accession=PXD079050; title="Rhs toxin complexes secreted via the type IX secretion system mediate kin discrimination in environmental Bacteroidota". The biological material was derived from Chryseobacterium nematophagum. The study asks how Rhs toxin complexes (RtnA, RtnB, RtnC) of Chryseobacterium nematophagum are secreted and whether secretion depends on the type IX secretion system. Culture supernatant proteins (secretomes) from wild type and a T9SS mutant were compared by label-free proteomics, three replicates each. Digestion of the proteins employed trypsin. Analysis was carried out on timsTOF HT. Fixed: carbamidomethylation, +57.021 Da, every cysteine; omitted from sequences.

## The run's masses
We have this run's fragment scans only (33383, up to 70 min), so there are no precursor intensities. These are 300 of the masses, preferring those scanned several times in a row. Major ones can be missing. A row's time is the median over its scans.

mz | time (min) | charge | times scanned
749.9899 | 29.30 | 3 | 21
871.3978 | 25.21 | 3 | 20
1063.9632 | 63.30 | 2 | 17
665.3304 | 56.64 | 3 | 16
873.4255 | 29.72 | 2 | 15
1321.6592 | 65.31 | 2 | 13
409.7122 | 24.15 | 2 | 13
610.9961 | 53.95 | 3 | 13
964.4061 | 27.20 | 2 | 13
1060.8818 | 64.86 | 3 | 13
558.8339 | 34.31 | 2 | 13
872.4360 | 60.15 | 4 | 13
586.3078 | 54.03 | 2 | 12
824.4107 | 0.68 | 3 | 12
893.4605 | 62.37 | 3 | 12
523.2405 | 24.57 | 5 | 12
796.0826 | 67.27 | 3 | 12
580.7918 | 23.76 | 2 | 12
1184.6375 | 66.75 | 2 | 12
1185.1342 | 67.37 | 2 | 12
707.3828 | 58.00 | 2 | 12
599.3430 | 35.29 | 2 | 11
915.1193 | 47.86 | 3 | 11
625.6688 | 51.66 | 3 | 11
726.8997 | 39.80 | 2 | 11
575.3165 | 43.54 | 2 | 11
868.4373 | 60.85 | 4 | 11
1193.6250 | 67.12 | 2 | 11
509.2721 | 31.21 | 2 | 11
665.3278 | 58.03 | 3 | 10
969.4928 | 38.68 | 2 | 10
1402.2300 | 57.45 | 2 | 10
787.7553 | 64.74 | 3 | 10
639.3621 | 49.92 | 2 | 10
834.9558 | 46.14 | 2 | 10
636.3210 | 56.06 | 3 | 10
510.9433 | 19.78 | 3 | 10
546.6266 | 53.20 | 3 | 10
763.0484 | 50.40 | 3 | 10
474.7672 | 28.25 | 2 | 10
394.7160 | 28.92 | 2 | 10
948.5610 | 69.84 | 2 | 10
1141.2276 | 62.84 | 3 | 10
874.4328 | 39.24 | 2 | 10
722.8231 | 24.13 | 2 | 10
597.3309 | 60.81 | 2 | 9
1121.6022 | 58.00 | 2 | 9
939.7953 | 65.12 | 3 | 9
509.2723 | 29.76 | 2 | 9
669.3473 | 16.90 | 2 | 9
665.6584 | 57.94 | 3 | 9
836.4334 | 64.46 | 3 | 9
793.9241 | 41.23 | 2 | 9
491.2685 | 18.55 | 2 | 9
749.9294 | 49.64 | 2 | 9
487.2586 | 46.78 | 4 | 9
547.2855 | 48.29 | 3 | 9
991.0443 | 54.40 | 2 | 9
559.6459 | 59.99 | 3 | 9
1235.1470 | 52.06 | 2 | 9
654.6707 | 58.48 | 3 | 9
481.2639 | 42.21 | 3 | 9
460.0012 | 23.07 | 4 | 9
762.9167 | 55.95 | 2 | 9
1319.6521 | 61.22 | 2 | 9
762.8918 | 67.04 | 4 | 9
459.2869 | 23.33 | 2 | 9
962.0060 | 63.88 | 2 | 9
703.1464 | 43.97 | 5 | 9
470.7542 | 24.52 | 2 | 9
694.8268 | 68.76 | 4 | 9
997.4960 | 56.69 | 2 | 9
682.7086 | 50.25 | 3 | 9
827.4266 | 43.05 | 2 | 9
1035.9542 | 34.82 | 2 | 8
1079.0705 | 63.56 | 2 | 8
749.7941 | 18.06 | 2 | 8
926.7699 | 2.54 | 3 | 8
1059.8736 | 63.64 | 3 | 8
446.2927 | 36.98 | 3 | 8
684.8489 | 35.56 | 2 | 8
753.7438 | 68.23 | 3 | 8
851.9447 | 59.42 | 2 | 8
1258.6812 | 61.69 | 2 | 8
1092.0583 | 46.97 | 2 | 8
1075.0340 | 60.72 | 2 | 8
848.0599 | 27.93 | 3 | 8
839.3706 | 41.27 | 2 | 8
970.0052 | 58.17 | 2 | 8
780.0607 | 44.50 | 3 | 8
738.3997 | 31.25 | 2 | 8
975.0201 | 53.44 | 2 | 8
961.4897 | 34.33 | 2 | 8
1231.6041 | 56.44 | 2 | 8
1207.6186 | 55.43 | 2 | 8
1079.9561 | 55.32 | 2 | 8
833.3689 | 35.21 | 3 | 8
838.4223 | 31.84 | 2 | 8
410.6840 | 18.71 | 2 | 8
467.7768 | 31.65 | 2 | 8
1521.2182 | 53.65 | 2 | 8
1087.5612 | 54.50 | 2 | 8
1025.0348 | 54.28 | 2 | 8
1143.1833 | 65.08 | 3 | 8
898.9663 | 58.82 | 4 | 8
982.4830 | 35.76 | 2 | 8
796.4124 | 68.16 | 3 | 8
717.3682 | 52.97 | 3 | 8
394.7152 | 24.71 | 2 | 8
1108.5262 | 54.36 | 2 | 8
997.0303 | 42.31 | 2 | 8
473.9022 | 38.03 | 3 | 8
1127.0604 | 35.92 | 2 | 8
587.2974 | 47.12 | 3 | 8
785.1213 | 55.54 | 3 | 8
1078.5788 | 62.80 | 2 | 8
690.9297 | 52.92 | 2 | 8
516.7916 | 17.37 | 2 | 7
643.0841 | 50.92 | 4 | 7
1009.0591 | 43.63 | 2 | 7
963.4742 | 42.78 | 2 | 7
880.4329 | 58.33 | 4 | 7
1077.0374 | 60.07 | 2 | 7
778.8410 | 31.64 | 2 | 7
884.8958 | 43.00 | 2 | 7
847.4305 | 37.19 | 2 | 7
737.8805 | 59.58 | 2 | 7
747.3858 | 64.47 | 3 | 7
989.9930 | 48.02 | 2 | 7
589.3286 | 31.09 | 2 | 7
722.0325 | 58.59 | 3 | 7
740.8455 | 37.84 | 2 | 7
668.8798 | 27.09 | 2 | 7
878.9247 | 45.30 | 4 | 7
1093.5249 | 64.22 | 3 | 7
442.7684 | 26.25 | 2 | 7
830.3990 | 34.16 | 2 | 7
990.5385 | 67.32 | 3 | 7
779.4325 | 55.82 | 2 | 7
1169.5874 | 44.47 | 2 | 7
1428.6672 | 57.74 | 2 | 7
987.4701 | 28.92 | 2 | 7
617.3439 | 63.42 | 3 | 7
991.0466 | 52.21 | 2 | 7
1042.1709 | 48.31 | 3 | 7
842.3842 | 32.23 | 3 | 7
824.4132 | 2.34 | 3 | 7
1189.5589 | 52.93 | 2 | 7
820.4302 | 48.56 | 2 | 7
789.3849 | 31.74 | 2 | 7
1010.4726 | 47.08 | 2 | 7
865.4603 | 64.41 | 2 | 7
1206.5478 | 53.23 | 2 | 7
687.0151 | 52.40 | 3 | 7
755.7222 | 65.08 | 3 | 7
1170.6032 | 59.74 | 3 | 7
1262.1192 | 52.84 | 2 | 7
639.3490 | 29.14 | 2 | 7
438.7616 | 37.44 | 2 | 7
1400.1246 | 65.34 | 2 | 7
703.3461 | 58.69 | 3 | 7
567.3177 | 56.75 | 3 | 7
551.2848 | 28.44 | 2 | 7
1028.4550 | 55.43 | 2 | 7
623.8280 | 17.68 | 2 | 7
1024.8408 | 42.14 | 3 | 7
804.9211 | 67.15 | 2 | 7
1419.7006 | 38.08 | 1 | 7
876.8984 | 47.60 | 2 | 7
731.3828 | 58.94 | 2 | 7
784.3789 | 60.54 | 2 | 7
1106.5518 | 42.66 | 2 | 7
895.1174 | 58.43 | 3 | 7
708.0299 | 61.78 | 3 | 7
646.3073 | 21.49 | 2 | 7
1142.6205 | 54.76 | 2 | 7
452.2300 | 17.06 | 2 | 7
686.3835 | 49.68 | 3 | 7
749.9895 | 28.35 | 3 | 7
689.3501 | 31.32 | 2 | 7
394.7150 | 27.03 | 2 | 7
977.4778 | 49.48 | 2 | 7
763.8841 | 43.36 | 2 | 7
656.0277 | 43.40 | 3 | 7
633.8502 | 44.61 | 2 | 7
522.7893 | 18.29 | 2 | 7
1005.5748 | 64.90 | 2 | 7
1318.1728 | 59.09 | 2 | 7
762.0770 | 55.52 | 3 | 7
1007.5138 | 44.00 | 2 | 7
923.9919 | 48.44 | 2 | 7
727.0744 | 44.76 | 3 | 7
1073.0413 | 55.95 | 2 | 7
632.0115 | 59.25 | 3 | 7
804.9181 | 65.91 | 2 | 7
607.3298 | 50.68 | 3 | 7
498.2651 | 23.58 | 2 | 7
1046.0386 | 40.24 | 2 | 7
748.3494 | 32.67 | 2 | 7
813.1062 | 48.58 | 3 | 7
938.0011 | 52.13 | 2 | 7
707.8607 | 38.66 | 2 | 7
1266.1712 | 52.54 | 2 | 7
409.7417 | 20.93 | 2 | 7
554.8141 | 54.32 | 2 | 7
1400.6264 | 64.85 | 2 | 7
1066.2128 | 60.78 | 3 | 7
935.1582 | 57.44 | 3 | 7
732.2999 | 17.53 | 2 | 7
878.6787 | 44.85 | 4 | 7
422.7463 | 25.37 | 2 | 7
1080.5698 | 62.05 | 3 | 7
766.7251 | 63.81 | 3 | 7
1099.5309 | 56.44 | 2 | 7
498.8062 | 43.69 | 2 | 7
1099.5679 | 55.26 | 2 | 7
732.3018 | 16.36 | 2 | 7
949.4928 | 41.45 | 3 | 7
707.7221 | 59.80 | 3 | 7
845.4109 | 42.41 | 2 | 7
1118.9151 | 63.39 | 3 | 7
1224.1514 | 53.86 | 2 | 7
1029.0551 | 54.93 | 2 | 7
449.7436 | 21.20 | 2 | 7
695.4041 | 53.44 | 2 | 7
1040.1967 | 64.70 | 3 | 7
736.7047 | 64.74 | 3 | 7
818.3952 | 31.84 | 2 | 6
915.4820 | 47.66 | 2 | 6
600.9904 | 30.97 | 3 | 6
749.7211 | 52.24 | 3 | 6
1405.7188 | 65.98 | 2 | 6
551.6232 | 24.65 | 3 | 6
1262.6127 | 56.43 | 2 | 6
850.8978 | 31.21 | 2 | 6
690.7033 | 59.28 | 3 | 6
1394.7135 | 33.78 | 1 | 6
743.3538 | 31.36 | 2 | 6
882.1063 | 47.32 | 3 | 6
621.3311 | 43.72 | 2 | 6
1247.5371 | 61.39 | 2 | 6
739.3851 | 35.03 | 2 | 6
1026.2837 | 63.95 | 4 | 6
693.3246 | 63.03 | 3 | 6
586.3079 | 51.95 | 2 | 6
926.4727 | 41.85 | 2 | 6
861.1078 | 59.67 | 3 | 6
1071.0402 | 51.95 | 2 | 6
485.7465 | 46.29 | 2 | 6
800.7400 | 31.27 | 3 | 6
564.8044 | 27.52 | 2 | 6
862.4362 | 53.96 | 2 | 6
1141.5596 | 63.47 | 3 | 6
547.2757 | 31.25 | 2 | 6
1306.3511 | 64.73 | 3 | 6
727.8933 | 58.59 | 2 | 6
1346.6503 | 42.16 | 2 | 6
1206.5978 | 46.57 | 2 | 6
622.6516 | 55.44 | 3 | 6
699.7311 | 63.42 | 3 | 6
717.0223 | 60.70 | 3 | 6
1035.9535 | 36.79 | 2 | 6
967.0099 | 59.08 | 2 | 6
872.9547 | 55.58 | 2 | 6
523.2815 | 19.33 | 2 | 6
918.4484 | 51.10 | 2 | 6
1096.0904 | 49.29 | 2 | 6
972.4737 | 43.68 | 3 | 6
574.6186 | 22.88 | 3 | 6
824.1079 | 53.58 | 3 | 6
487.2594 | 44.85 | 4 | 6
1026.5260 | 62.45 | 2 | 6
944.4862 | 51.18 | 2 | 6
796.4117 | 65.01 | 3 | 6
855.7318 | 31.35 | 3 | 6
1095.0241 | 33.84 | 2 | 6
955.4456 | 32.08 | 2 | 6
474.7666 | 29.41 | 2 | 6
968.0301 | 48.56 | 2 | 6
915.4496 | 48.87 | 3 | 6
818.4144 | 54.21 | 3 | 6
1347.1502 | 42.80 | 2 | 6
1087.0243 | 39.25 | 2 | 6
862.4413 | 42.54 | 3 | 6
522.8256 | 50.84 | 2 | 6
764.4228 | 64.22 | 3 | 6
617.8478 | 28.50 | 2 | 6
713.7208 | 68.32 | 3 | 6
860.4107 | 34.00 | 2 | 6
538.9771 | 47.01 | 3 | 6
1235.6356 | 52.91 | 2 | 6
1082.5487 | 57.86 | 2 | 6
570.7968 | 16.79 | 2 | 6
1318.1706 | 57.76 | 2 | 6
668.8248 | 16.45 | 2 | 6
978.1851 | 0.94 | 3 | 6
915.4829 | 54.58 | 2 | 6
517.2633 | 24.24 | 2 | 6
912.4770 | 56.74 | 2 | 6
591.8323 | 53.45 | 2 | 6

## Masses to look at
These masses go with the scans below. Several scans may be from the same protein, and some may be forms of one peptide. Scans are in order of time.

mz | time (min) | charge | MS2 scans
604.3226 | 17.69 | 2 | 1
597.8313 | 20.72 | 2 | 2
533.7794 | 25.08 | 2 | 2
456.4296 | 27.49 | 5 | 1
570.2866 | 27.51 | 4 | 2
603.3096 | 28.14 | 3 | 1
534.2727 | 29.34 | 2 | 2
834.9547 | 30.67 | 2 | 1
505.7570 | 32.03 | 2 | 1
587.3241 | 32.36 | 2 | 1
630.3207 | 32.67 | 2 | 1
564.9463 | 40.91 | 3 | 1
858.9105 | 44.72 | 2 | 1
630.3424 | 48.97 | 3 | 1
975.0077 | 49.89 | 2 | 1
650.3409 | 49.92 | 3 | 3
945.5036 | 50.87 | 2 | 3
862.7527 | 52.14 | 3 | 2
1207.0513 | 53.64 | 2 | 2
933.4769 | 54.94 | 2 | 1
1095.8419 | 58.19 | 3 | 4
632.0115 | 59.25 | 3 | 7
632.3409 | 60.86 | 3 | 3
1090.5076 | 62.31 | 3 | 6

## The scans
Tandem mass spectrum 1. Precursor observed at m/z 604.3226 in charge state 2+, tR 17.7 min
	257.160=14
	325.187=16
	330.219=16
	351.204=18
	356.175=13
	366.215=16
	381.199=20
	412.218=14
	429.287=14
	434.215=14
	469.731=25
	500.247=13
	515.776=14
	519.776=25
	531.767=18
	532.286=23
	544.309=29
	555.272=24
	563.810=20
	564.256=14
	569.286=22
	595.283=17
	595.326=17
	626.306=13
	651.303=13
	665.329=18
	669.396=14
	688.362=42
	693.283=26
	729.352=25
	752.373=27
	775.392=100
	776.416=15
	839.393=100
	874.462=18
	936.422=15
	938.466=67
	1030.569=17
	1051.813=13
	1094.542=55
Ions assigned: 469.731 [y8++], 595.326 [precursor-H2O++], 665.329 [y5+], 688.362 [y6-CH4SO+], 752.373 [y6+], 775.392 [y7-CH4SO+], 839.393 [y7+], 874.462 [y8-CH4SO+], 938.466 [y8+], 1094.542 [y10+]
Putative peptide: IGVVSSNKM(ox)EK
Certainty: very strong, 99%

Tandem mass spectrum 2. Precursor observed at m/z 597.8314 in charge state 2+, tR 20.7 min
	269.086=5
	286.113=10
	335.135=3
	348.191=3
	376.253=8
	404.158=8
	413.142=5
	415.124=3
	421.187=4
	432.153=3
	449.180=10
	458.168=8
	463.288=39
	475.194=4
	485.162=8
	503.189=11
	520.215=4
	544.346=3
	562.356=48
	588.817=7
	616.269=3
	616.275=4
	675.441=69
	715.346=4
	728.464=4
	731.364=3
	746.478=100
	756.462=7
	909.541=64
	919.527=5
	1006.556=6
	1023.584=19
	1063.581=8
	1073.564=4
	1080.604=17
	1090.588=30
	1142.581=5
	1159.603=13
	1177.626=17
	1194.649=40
Ions assigned: 269.086 [b3-NH3+], 286.113 [b3+], 335.135 [int GNY], 348.191 [int YAL], 376.253 [y3+], 432.153 [b4-NH3+], 449.180 [b4+], 463.288 [y4+], 503.189 [b5-NH3+], 520.215 [b5+], 544.346 [y5-H2O+], 562.356 [y5+], 588.817 [precursor-H2O++], 616.275 [b6-NH3+], 675.441 [y6+], 715.346 [b7-NH3+], 728.464 [y7-H2O+], 746.478 [y7+], 909.541 [y8+], 1006.556 [y9-NH3+], 1023.584 [y9+], 1063.581 [y10-NH3+], 1080.604 [y10+], 1194.649 [precursor+]
Putative peptide: NGNYALVSTKK
Certainty: very strong, 99%

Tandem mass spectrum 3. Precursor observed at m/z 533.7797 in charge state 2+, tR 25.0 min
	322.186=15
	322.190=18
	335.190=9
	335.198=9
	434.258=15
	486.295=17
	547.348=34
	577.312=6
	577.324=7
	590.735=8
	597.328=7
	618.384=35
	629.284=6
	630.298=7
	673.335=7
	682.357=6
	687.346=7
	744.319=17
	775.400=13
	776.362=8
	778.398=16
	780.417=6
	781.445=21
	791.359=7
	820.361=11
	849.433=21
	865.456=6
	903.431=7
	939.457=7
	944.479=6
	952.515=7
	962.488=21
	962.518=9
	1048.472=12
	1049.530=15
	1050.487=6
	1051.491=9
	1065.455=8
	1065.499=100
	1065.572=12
Compared with scan 2, the neutral mass is about 128.10 Da lighter. Shifted by that mass: that scan's y4+ to 335.190 (y3+ here), y5+ to 434.258 (y4+ here), y6+ to 547.348 (y5+ here), y7+ to 618.384 (y6+ here), y8+ to 781.445 (y7+ here).
Ions assigned: 335.190 [y3+], 434.258 [y4+], 547.348 [y5+], 618.384 [y6+], 781.445 [y7+], 903.431 [b9-NH3+], 952.515 [y9+]
Putative peptide: NGNYALVSTK
Certainty: very strong, 99%

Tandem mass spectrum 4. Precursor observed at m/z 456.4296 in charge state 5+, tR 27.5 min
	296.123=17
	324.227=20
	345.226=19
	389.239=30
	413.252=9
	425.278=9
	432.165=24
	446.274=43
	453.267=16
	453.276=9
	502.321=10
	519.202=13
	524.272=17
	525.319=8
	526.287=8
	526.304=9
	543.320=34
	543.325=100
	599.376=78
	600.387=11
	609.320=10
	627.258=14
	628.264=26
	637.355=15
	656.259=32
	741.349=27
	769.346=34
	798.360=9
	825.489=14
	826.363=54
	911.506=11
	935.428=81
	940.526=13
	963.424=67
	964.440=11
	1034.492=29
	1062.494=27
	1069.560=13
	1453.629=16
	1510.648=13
Ions assigned: 345.226 [y3+], 413.252 [y8++], 432.165 [b3+], 446.274 [y4+], 519.202 [b4+], 525.319 [y5-H2O+], 526.287 [y10-H2O++], 526.304 [y5-NH3+], 543.325 [y5+], 628.264 [a5+], 656.259 [b5+], 741.349 [a6+], 769.346 [b6+], 825.489 [y8+], 826.363 [b7+], 935.428 [a8+], 940.526 [y9+], 963.424 [b8+], 1034.492 [a9+], 1062.494 [b9+], 1069.560 [y10+], 1453.629 [b12+], 1510.648 [b13+]
Putative peptide: RCDSHLGHVFEDGPKPTGLR
Certainty: very strong, 99%

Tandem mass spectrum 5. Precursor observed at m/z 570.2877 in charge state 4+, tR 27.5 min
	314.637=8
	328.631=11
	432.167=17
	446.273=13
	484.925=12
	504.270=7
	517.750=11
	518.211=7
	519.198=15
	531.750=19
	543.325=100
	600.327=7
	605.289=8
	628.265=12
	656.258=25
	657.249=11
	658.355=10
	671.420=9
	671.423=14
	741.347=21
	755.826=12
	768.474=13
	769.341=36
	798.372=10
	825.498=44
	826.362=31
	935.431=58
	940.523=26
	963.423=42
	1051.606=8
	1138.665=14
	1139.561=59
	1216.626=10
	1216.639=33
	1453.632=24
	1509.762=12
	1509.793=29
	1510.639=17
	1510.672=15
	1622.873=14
Same neutral mass as scan 4, in a different charge state and at about the same time. Recurring here: that scan's b7+, b8+, b12+, b13+, y4+, y5+, y8+ and y9+.
Ions assigned: 328.631 [b5++], 432.167 [b3+], 446.273 [y4+], 484.925 [y13+++], 519.198 [b4+], 531.750 [b9++], 543.325 [y5+], 605.289 [b10++], 628.265 [a5+], 656.258 [b5+], 658.355 [y12++], 671.420 [y6+], 741.347 [a6+], 755.826 [b13++], 768.474 [y7+], 769.341 [b6+], 798.372 [a7+], 825.498 [y8+], 826.362 [b7+], 935.431 [a8+], 940.523 [y9+], 963.423 [b8+], 1139.561 [precursor++], 1216.626 [y11+], 1453.632 [b12+], 1509.793 [y14+], 1510.639 [b13+], 1622.873 [y15+]
Putative peptide: RCDSHLGHVFEDGPKPTGLR
Certainty: very strong, 99%

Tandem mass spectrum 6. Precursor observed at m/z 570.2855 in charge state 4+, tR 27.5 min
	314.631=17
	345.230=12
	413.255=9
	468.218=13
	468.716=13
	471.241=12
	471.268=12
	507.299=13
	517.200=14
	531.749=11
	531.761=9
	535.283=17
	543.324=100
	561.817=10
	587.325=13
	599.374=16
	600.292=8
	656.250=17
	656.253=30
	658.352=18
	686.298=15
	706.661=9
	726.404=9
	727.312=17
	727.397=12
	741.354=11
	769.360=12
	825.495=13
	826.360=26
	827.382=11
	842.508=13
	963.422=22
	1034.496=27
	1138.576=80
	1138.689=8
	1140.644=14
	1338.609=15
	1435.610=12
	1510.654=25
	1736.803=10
The same neutral mass as scan 4, in a different charge state and at about the same time. Shared peaks include scan 4's b5+, b7+, b8+, b13+, y3+, y5+, y8+ and y8++.
Ions assigned: 345.230 [y3+], 413.255 [y8++], 531.749 [b9++], 535.283 [y10++], 543.324 [y5+], 656.253 [b5+], 658.352 [y12++], 727.312 [b12++], 825.495 [y8+], 826.360 [b7+], 963.422 [b8+], 1338.609 [b11+], 1435.610 [b12-H2O+], 1510.654 [b13+]
Putative peptide: RCDSHLGHVFEDGPKPTGLR
Certainty: very strong, 99%

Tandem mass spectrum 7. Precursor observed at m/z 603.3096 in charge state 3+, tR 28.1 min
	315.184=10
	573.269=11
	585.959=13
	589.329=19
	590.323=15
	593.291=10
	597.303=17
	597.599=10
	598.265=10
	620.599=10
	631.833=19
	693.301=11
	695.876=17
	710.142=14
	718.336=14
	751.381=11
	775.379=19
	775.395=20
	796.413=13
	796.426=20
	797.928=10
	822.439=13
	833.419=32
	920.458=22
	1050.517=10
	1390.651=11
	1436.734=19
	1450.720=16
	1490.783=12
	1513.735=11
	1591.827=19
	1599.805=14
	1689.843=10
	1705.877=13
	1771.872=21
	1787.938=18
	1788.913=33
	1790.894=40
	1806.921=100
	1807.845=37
Ions assigned: 573.269 [int EEWK], 590.323 [y4+], 597.303 [precursor-H2O+++], 775.379 [b7+], 796.426 [y13++], 833.419 [y6+], 920.458 [y7+], 1490.783 [y12+], 1591.827 [y13+], 1689.843 [y14-NH3+]
Putative peptide: TDTTKLDISNEEWKK
Certainty: strong, 90%

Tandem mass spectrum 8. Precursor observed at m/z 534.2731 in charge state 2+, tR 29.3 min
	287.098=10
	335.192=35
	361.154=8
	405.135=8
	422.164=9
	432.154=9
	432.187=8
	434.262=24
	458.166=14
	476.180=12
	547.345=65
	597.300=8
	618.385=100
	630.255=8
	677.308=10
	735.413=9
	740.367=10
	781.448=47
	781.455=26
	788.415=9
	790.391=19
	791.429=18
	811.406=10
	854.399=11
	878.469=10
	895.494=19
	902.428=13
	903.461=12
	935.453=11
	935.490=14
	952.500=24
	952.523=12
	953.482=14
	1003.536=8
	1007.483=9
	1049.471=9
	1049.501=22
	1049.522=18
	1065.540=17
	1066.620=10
Compared with scan 3, the neutral mass is about 0.99 Da heavier. The peaks in common include that scan's y3+, y4+, y5+, y6+, y7+ and y9+.
Ions assigned: 287.098 [b3+], 335.192 [y3+], 432.154 [b4-H2O+], 434.262 [y4+], 547.345 [y5+], 618.385 [y6+], 781.448 [y7+], 878.469 [y8-NH3+], 895.494 [y8+], 935.490 [y9-NH3+], 952.500 [y9+]
Putative peptide: N(deam)GNYALVSTK
Certainty: strong, 95%

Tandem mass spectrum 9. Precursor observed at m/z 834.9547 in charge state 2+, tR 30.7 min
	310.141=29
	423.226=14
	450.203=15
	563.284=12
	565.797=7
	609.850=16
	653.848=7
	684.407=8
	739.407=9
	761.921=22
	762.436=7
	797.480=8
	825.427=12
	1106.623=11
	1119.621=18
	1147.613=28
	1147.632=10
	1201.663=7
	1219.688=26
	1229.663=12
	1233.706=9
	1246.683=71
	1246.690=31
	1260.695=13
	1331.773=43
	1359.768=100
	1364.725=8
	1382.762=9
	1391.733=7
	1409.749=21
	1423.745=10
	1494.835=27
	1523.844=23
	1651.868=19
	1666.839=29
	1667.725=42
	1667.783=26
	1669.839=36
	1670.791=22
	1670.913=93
Ions assigned: 310.141 [y2+], 423.226 [y3+], 450.203 [b4+], 563.284 [b5+], 565.797 [b10-NH3++], 761.921 [b13++], 1106.623 [y9+], 1119.621 [a10+], 1147.613 [b10+], 1229.663 [b11-NH3+], 1246.683 [b11+], 1331.773 [a12+], 1359.768 [b12+]
Putative peptide: TGYQLKKDNVVIYQ
Certainty: strong, 90%

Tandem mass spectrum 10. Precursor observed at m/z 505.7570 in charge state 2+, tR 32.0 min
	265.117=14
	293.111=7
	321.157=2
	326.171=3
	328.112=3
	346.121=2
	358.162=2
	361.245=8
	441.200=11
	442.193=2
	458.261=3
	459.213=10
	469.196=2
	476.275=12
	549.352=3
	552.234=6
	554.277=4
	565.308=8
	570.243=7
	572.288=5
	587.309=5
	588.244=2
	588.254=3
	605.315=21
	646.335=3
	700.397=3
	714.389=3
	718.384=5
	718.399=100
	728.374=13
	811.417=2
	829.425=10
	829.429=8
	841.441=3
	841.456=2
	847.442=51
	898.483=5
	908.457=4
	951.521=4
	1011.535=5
Ions assigned: no ion series assigned
Putative peptide: no confident match

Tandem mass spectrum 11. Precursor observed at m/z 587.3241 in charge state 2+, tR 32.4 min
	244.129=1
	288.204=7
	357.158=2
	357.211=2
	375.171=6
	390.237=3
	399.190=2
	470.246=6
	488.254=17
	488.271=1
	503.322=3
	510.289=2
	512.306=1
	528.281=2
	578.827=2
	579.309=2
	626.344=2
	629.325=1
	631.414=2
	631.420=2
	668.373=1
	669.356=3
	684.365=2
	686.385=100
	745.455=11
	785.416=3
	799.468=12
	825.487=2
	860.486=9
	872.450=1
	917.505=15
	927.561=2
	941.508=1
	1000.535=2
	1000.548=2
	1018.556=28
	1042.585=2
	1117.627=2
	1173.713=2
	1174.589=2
Ions assigned: 244.129 [int DK], 288.204 [y2+], 357.158 [b3-H2O+], 357.211 [int DKI], 375.171 [b3+], 399.190 [int PSVD], 470.246 [b4-H2O+], 488.254 [b4+], 668.373 [y6-H2O+], 669.356 [y6-NH3+], 686.385 [y6+], 799.468 [y7+], 927.561 [y8+], 1042.585 [y9+]
Putative peptide: MDKIPSVDLR
Certainty: very strong, 99%

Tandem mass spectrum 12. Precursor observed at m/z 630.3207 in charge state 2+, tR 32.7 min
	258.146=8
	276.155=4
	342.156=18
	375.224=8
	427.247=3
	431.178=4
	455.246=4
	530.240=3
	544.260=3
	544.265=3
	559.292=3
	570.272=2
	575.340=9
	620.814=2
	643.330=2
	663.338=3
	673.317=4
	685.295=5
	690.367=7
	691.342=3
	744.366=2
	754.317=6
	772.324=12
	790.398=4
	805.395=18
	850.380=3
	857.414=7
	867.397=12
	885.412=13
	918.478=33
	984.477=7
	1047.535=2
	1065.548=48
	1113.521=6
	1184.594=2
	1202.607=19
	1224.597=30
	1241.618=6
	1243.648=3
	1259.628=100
Ions assigned: 258.146 [y2-H2O+], 276.155 [y2+], 342.156 [b3+], 375.224 [y3+], 431.178 [int LDDS], 570.272 [b5+], 575.340 [y5+], 685.295 [b6+], 690.367 [y6+], 754.317 [b7-H2O+], 772.324 [b7+], 805.395 [y7+], 857.414 [a8+], 867.397 [b8-H2O+], 885.412 [b8+], 918.478 [y8+], 984.477 [b9+], 1047.535 [y9-H2O+], 1065.548 [y9+], 1113.521 [b10+], 1184.594 [y10-H2O+], 1202.607 [y10+], 1259.628 [precursor+]
Putative peptide: GHFLDDSLVEK
Certainty: very strong, 99%

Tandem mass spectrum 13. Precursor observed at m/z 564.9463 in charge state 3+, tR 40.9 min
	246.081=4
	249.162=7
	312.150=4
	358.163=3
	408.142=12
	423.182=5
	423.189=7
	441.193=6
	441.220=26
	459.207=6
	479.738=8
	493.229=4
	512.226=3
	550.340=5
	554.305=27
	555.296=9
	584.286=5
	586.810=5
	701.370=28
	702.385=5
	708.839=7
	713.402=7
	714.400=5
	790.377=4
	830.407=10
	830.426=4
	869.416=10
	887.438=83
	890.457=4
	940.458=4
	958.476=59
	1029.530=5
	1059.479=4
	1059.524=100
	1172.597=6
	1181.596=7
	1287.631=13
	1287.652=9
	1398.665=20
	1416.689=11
Ions assigned: 249.162 [a2+], 358.163 [int EDI], 408.142 [int YED], 441.220 [y3+], 459.207 [int EDIT], 479.738 [y8++], 554.305 [y4+], 586.810 [y10++], 701.370 [y5+], 708.839 [y12++], 790.377 [y13++], 830.407 [y6+], 869.416 [y7-H2O+], 887.438 [y7+], 940.458 [y8-H2O+], 958.476 [y8+], 1059.524 [y9+], 1172.597 [y10+], 1287.631 [y11+], 1398.665 [y12-H2O+], 1416.689 [y12+]
Putative peptide: LYEDITAGEFLHER
Certainty: very strong, 99%

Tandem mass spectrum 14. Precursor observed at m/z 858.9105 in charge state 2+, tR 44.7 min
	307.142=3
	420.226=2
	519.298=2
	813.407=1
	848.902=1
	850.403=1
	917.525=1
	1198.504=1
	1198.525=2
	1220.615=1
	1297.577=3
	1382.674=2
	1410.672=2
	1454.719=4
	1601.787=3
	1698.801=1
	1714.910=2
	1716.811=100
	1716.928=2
Ions assigned: 307.142 [y2+], 420.226 [y3+], 519.298 [y4+], 850.403 [precursor-NH3++], 917.525 [y7+], 1198.525 [b10+], 1220.615 [y10+], 1297.577 [b11+], 1382.674 [a12+], 1410.672 [b12+], 1454.719 [y12+], 1601.787 [y13+], 1716.811 [precursor+]
Putative peptide: DFAYGMDRIEVLCK
Certainty: very strong, 99%

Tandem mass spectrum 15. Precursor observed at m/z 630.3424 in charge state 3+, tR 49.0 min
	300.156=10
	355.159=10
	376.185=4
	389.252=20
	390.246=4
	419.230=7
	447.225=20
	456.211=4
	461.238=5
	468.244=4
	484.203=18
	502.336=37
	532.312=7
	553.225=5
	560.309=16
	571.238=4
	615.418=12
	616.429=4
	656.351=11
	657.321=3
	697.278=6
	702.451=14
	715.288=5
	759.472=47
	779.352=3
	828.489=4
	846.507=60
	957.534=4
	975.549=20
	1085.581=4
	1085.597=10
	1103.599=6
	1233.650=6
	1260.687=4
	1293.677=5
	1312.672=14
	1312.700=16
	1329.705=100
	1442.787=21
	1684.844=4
Ions assigned: 300.156 [b3+], 355.159 [int PEQ], 376.185 [int EVF], 389.252 [y3+], 419.230 [a4+], 447.225 [b4+], 468.244 [int LPEQ], 484.203 [int PEQE], 502.336 [y4+], 532.312 [a5+], 560.309 [b5+], 571.238 [int PEQES], 615.418 [y5+], 656.351 [y12-H2O++], 702.451 [y6+], 759.472 [y7+], 828.489 [y8-H2O+], 846.507 [y8+], 957.534 [y9-H2O+], 975.549 [y9+], 1085.597 [y10-H2O+], 1103.599 [y10+], 1312.672 [y12-NH3+], 1329.705 [y12+], 1442.787 [y13+]
Putative peptide: AEVFLPEQESGSLILTR
Certainty: very strong, 99%

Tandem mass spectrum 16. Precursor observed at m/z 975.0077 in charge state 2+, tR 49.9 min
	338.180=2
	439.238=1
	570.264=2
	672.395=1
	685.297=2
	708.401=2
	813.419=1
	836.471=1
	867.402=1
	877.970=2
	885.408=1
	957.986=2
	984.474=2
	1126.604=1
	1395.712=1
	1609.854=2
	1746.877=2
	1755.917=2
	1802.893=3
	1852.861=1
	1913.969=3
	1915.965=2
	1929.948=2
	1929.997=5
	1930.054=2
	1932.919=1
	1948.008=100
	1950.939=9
Compared with scan 12, the neutral mass is about 689.37 Da heavier. Shared peaks include that scan's b5+, b6+, b8+ and b9+. Moved by the same mass: scan 12's b10+ to 1802.893 (b16+ here).
Ions assigned: 570.264 [b5+], 685.297 [b6+], 708.401 [y6+], 836.471 [y7+], 867.402 [b8-H2O+], 877.970 [y15++], 885.408 [b8+], 984.474 [b9+], 1802.893 [b16+]
Putative peptide: GHFLDDSLVEKLYGEVK
Certainty: strong, 90%

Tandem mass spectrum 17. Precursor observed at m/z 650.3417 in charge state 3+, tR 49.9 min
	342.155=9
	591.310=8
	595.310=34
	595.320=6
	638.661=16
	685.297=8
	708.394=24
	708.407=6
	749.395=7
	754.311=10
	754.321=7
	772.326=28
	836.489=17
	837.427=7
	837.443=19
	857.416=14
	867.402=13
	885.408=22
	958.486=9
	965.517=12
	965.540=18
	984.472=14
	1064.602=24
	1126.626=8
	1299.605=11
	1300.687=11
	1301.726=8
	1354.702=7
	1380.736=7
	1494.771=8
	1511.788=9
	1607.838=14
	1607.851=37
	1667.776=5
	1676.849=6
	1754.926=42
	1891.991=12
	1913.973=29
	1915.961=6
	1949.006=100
Same neutral mass as scan 16, in a different charge state and at about the same time. Shared peaks include that scan's b6+, b8+, b9+, y6+ and y7+.
Ions assigned: 342.155 [b3+], 595.310 [y5+], 685.297 [b6+], 708.394 [y6+], 754.311 [b7-H2O+], 772.326 [b7+], 836.489 [y7+], 857.416 [a8+], 867.402 [b8-H2O+], 885.408 [b8+], 965.540 [y8+], 984.472 [b9+], 1064.602 [y9+], 1354.702 [b12+], 1494.771 [y13+], 1607.851 [y14+], 1754.926 [y15+], 1891.991 [y16+], 1949.006 [precursor+]
Putative peptide: GHFLDDSLVEKLYGEVK
Certainty: very strong, 99%

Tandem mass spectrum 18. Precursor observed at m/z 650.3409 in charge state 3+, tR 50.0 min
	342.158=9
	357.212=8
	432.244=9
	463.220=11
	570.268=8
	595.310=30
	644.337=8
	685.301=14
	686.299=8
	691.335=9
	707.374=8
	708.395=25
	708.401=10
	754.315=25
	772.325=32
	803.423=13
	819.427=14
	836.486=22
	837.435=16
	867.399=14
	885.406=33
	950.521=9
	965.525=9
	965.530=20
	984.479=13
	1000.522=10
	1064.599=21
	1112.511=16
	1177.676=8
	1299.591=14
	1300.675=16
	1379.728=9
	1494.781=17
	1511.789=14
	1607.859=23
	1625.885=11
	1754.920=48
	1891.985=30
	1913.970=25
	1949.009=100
The same neutral mass as scan 16, at another charge and at about the same time. Recurring here: scan 16's b5+, b6+, b8+, b9+, y6+ and y7+.
Ions assigned: 342.158 [b3+], 357.212 [y3-H2O+], 432.244 [y4+], 463.220 [int LYGE], 570.268 [b5+], 595.310 [y5+], 644.337 [precursor-H2O+++], 685.301 [b6+], 686.299 [b6+ M+1], 708.395 [y6+], 754.315 [b7-H2O+], 772.325 [b7+], 836.486 [y7+], 867.399 [b8-H2O+], 885.406 [b8+], 965.530 [y8+], 984.479 [b9+], 1064.599 [y9+], 1177.676 [y10+], 1379.728 [y12+], 1494.781 [y13+], 1607.859 [y14+], 1754.920 [y15+], 1891.985 [y16+], 1949.009 [precursor+]
Putative peptide: GHFLDDSLVEKLYGEVK
Certainty: very strong, 99%

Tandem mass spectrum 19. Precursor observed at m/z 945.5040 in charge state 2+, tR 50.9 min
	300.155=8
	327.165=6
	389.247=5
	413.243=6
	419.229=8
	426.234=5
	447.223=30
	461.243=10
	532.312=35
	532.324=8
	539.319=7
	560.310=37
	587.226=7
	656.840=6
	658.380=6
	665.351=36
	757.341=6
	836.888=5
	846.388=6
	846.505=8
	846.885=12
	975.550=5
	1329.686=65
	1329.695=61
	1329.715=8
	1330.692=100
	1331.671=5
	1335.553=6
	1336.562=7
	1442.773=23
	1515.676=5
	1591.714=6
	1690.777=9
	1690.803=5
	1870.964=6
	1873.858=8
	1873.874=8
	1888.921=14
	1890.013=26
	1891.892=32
Ions assigned: 300.155 [b3+], 389.247 [y3+], 419.229 [a4+], 447.223 [b4+], 532.312 [a5+], 560.310 [b5+], 656.840 [y12-NH3++], 665.351 [y12++], 846.505 [y8+], 975.550 [y9+], 1329.695 [y12+], 1330.692 [y12+ M+1], 1442.773 [y13+]
Putative peptide: AEVFLPEQESGSLILTR as its M+1 isotope
Certainty: strong, 85%
Also possible: something unlisted [very weak, 15%]

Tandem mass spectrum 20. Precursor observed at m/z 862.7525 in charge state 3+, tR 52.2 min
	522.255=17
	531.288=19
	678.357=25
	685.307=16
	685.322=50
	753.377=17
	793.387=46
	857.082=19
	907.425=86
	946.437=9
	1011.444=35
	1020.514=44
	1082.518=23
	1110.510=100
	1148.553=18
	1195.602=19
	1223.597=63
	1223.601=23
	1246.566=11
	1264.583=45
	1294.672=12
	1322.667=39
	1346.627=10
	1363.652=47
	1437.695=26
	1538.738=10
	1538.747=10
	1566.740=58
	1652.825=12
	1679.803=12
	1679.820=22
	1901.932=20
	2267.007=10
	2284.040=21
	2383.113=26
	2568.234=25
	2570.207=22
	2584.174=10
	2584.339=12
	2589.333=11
Ions assigned: 522.255 [b4+], 531.288 [y5+], 678.357 [y6+], 685.322 [b5+], 793.387 [y7+], 857.082 [precursor-NH3+++], 907.425 [y8+], 946.437 [b16-NH3++], 1011.444 [b8+], 1020.514 [y9+], 1082.518 [a9+], 1110.510 [b9+], 1195.602 [a10+], 1223.597 [b10+], 1246.566 [y11-H2O+], 1264.583 [y11+], 1294.672 [a11+], 1322.667 [b11+], 1346.627 [y12-NH3+], 1363.652 [y12+], 1437.695 [b12+], 1538.738 [a13+], 1566.740 [b13+], 1679.820 [b14+], 1901.932 [y17+], 2267.007 [b19-NH3+], 2284.040 [b19+], 2383.113 [b20+]
Putative peptide: YKTEYPDNVIVDELNDFNNVGK
Certainty: very strong, 99%

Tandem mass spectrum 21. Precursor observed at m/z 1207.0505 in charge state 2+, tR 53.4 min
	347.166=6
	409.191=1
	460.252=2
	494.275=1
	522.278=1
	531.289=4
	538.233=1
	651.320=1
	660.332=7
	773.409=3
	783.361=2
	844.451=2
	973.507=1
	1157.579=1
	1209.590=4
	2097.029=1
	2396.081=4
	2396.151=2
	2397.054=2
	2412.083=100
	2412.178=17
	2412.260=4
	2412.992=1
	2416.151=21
Ions assigned: no ion series assigned
Putative peptide: no peptide assigned

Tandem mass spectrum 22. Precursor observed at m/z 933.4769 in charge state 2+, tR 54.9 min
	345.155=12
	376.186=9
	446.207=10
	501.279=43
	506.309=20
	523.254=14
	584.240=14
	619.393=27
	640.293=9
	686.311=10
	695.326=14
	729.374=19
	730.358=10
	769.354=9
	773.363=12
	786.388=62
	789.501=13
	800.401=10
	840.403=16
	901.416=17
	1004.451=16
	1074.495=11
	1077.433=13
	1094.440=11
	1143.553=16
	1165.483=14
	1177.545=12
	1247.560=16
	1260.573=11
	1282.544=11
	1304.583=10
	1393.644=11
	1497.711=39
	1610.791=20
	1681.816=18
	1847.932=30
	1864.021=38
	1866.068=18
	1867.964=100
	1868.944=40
Ions assigned: 376.186 [y3+], 506.309 [b5+], 523.254 [y4+], 619.393 [b6+], 686.311 [y5+], 789.501 [b8+], 1077.433 [y8+], 1247.560 [y10+], 1497.711 [y12+], 1610.791 [y13+], 1681.816 [y14+]
Putative peptide: ALALHLGLDEFYFDNK
Certainty: very strong, 99%

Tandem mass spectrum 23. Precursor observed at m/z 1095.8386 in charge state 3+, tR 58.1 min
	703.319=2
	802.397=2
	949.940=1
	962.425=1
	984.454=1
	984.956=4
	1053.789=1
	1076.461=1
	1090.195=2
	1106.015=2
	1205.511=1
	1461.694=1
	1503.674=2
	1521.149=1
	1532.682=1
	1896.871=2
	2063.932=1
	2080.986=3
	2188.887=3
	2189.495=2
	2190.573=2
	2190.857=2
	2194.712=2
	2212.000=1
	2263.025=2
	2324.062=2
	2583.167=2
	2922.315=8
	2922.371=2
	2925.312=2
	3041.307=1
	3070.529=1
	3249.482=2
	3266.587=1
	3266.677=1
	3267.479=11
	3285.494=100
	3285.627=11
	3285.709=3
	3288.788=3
Ions assigned: 703.319 [y6+], 802.397 [y7+], 962.425 [y8+], 984.454 [b17++], 1076.461 [y9+], 1205.511 [y10+], 1503.674 [y13+], 1896.871 [b16+], 2080.986 [b18+], 2263.025 [y20+], 2324.062 [b20+], 2583.167 [b22+], 2922.315 [y25+], 3285.494 [precursor+]
Putative peptide: YSIPFFMHPVSEM(ox)SLNALENCVDENTPK
Certainty: moderate, 75%
Also possible: YSIPFFM(ox)HPVSEMSLNALENCVDENTPK [very weak, 15%]
The fragments leave the site open.

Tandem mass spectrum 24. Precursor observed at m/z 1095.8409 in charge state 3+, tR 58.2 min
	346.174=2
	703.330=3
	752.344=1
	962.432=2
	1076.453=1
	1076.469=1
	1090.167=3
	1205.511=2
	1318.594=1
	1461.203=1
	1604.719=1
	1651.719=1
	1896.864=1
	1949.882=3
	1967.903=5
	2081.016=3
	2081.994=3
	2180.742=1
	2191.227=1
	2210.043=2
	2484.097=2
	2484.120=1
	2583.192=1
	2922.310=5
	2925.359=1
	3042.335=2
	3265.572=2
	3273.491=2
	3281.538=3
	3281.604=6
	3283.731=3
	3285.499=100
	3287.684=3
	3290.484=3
Ions assigned: 346.174 [b3-H2O+], 703.330 [y6+], 752.344 [y13++], 962.432 [y8+], 1076.469 [y9+], 1090.167 [precursor-NH3+++], 1205.511 [y10+], 1318.594 [y11+], 1651.719 [b14-H2O+], 1896.864 [b16+], 1949.882 [b17-H2O+], 1967.903 [b17+], 2081.016 [b18+], 2210.043 [b19+], 2484.097 [b21+], 2583.192 [b22+], 2922.310 [y25+], 3042.335 [b26+], 3285.499 [precursor+]
Putative peptide: YSIPFFM(ox)HPVSEMSLNALENCVDENTPK
Certainty: weak, 55%
Also possible: YSIPFFMHPVSEM(ox)SLNALENCVDENTPK [very weak, 35%]
The fragments leave the site open.

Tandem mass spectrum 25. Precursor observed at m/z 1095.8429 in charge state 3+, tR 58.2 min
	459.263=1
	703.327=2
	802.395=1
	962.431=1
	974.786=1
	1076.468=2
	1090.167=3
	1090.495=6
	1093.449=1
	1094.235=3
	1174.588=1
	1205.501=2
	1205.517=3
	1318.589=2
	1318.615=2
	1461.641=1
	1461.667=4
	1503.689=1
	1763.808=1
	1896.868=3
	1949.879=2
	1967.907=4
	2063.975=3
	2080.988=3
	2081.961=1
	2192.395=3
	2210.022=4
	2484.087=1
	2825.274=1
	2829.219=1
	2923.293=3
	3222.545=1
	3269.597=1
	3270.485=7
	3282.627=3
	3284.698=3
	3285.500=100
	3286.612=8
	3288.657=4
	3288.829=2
Ions assigned: 459.263 [y4+], 703.327 [y6+], 802.395 [y7+], 962.431 [y8+], 1076.468 [y9+], 1090.167 [precursor-NH3+++], 1090.495 [precursor-NH3+++ M+1], 1205.517 [y10+], 1318.589 [y11+], 1461.667 [y25++], 1503.689 [y13+], 1896.868 [b16+], 1949.879 [b17-H2O+], 1967.907 [b17+], 2063.975 [b18-NH3+], 2080.988 [b18+], 2210.022 [b19+], 2484.087 [b21+], 2825.274 [y24+], 2923.293 [b25-H2O+], 3285.500 [precursor+]
Putative peptide: YSIPFFM(ox)HPVSEMSLNALENCVDENTPK
Certainty: weak, 45%
Also possible: YSIPFFMHPVSEM(ox)SLNALENCVDENTPK [weak, 40%]
The fragments leave the site open.

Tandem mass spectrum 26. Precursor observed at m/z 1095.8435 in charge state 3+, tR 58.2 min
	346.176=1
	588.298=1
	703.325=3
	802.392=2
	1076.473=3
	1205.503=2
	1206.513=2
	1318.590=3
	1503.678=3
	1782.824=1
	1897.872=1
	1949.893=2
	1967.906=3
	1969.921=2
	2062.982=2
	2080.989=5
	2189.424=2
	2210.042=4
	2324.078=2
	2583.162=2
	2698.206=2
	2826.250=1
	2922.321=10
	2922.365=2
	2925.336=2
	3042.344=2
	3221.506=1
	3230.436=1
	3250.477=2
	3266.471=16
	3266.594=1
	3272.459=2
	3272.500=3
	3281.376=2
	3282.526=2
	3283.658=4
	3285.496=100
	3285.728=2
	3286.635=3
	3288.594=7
Ions assigned: 346.176 [b3-H2O+], 588.298 [y5+], 703.325 [y6+], 802.392 [y7+], 1076.473 [y9+], 1205.503 [y10+], 1206.513 [y10+ M+1], 1318.590 [y11+], 1503.678 [y13+], 1782.824 [b15+], 1949.893 [b17-H2O+], 1967.906 [b17+], 2062.982 [b18-H2O+], 2080.989 [b18+], 2210.042 [b19+], 2324.078 [b20+], 2583.162 [b22+], 2698.206 [b23+], 2922.321 [y25+], 3042.344 [b26+], 3285.496 [precursor+]
Putative peptide: YSIPFFM(ox)HPVSEMSLNALENCVDENTPK
Certainty: weak, 45%
Also possible: YSIPFFMHPVSEM(ox)SLNALENCVDENTPK [weak, 40%]
The fragments leave the site open.

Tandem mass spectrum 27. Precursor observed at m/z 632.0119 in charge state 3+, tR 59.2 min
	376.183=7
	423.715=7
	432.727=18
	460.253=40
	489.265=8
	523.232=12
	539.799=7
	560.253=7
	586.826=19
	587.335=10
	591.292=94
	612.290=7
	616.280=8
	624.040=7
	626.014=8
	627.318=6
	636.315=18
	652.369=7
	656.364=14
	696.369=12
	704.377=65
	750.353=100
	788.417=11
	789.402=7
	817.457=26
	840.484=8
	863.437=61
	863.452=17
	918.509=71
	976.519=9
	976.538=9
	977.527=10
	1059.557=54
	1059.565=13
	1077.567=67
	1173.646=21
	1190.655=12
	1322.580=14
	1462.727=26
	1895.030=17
Ions assigned: 423.715 [b9-NH3++], 460.253 [y5+], 523.232 [b6+], 586.826 [b12-H2O++], 591.292 [y6+], 626.014 [precursor-H2O+++], 636.315 [b7+], 652.369 [b13++], 704.377 [y7+], 750.353 [b8+], 817.457 [y8+], 863.437 [b9+], 918.509 [y9+], 976.519 [b10+], 977.527 [b10+ M+1], 1059.557 [b11-H2O+], 1077.567 [b11+], 1190.655 [b12+]
Putative peptide: AAAHGDINLITLLMGAQGK
Certainty: very strong, 99%

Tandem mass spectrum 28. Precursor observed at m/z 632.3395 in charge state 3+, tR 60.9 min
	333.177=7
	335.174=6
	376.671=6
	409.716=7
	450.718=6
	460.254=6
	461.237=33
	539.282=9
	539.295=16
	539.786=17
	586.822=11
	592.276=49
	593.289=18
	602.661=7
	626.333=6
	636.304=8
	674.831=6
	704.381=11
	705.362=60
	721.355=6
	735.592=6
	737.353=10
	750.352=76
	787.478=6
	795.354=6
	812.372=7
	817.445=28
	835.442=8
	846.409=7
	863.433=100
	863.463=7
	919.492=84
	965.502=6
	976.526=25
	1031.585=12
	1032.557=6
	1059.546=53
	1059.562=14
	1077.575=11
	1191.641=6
Compared with scan 27, this peptide measures about 0.98 Da heavier. Shared peaks include scan 27's b7+, b8+, b9+, b10+ and b11+. Shifted by that mass: scan 27's y5+ to 461.237, y6+ to 592.276, y7+ to 705.362, y9+ to 919.492.
Ions assigned: 333.177 [y3+], 460.254 [y9++], 461.237 [y5+], 539.282 [b11++], 586.822 [b12-H2O++], 592.276 [y6+], 626.333 [precursor-H2O+++], 636.304 [b7+], 705.362 [y7+], 750.352 [b8+], 835.442 [a9+], 846.409 [b9-NH3+], 863.433 [b9+], 919.492 [y9+], 976.526 [b10+], 1032.557 [y10+], 1059.562 [b11-H2O+], 1077.575 [b11+]
Putative peptide: AAAHGDINLITLLMGAQ(deam)GK
Certainty: strong, 95%

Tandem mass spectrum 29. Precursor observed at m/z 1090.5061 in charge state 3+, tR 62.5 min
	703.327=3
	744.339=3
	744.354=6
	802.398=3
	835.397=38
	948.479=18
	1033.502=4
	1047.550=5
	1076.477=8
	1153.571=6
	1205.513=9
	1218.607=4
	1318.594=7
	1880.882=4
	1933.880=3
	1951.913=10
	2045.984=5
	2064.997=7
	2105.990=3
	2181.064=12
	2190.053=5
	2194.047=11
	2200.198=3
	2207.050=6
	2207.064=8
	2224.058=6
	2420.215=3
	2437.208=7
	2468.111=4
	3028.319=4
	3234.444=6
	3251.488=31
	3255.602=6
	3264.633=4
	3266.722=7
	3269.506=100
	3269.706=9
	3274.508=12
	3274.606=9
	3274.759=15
Ions assigned: 703.327 [y6+], 802.398 [y7+], 1076.477 [y9+], 1205.513 [y10+], 1318.594 [y11+], 1880.882 [b16+], 1951.913 [b17+], 2064.997 [b18+], 2194.047 [b19+], 2468.111 [b21+], 3269.506 [precursor+]
Putative peptide: YSIPFFMHPVSEMSLNALENCVDENTPK
Certainty: weak, 60%
Also possible: something unlisted [weak, 40%]

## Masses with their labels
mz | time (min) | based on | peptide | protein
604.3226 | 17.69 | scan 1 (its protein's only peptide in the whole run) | IGVVSSNKM(ox)EK | rpsQ (rests on one peptide)
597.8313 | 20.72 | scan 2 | NGNYALVSTKK | Uncharacterized protein (A0A3M7L968)
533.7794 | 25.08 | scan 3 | NGNYALVSTK | Uncharacterized protein (A0A3M7L968)
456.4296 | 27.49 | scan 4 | RCDSHLGHVFEDGPKPTGLR | msrB
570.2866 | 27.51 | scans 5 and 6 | RCDSHLGHVFEDGPKPTGLR | msrB
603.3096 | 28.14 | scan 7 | TDTTKLDISNEEWKK | msrB
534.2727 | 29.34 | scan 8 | N(deam)GNYALVSTK | Uncharacterized protein (A0A3M7L968)
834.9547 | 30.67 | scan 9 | TGYQLKKDNVVIYQ | Uncharacterized protein (A0A3M7L968)
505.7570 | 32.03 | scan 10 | unknown | -
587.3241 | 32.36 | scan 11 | MDKIPSVDLR | 2-oxoglutarate-dependent ethylene/succinate-forming enzyme (A0A3M7LGM6)
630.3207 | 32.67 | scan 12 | GHFLDDSLVEK | 2-oxoglutarate-dependent ethylene/succinate-forming enzyme (A0A3M7LGM6)
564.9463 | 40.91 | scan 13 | LYEDITAGEFLHER | 2-oxoglutarate-dependent ethylene/succinate-forming enzyme (A0A3M7LGM6)
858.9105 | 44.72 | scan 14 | DFAYGMDRIEVLCK | msrB
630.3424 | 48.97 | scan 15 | AEVFLPEQESGSLILTR | Uncharacterized protein (A0A3M7L968)
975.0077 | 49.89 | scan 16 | GHFLDDSLVEKLYGEVK | 2-oxoglutarate-dependent ethylene/succinate-forming enzyme (A0A3M7LGM6)
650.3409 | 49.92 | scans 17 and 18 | GHFLDDSLVEKLYGEVK | 2-oxoglutarate-dependent ethylene/succinate-forming enzyme (A0A3M7LGM6)
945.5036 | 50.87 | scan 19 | AEVFLPEQESGSLILTR as its M+1 isotope | Uncharacterized protein (A0A3M7L968)
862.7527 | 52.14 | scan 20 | YKTEYPDNVIVDELNDFNNVGK | 2-oxoglutarate-dependent ethylene/succinate-forming enzyme (A0A3M7LGM6)
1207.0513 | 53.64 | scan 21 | unknown | -
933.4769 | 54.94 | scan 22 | ALALHLGLDEFYFDNK | 2-oxoglutarate-dependent ethylene/succinate-forming enzyme (A0A3M7LGM6)
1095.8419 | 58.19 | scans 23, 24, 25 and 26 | YSIPFFMHPVSEM(ox)SLNALENCVDENTPK (site uncertain) | 2-oxoglutarate-dependent ethylene/succinate-forming enzyme (A0A3M7LGM6)
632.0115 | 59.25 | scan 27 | AAAHGDINLITLLMGAQGK | 2-oxoglutarate-dependent ethylene/succinate-forming enzyme (A0A3M7LGM6)
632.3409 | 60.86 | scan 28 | AAAHGDINLITLLMGAQ(deam)GK | 2-oxoglutarate-dependent ethylene/succinate-forming enzyme (A0A3M7LGM6)
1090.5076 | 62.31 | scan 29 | YSIPFFMHPVSEMSLNALENCVDENTPK (uncertain) | 2-oxoglutarate-dependent ethylene/succinate-forming enzyme (A0A3M7LGM6), if the peptide is right

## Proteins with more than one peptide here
- Scans 2, 3, 8, 9, 15 and 19: 4 peptides of Uncharacterized protein (D1632_12990, A0A3M7L968). These scans cover residues 79-95 and 104-128 of its 128 residues.
- Scans 4, 5, 6, 7 and 14: 3 peptides of peptide-methionine (R)-S-oxide reductase (msrB, A0A3M7LDZ4). These scans cover residues 15-29 and 99-132 of its 148 residues.
- Scans 11, 12, 13, 16, 17, 18, 20, 22, 23, 24, 25, 26, 27 and 28: 8 peptides of 2-oxoglutarate-dependent ethylene/succinate-forming enzyme (D1632_01545, A0A3M7LGM6). These scans cover residues 1-10, 41-57, 113-134, 150-165, 191-209 and 266-307 of its 316 residues. Scan 29 may belong here too.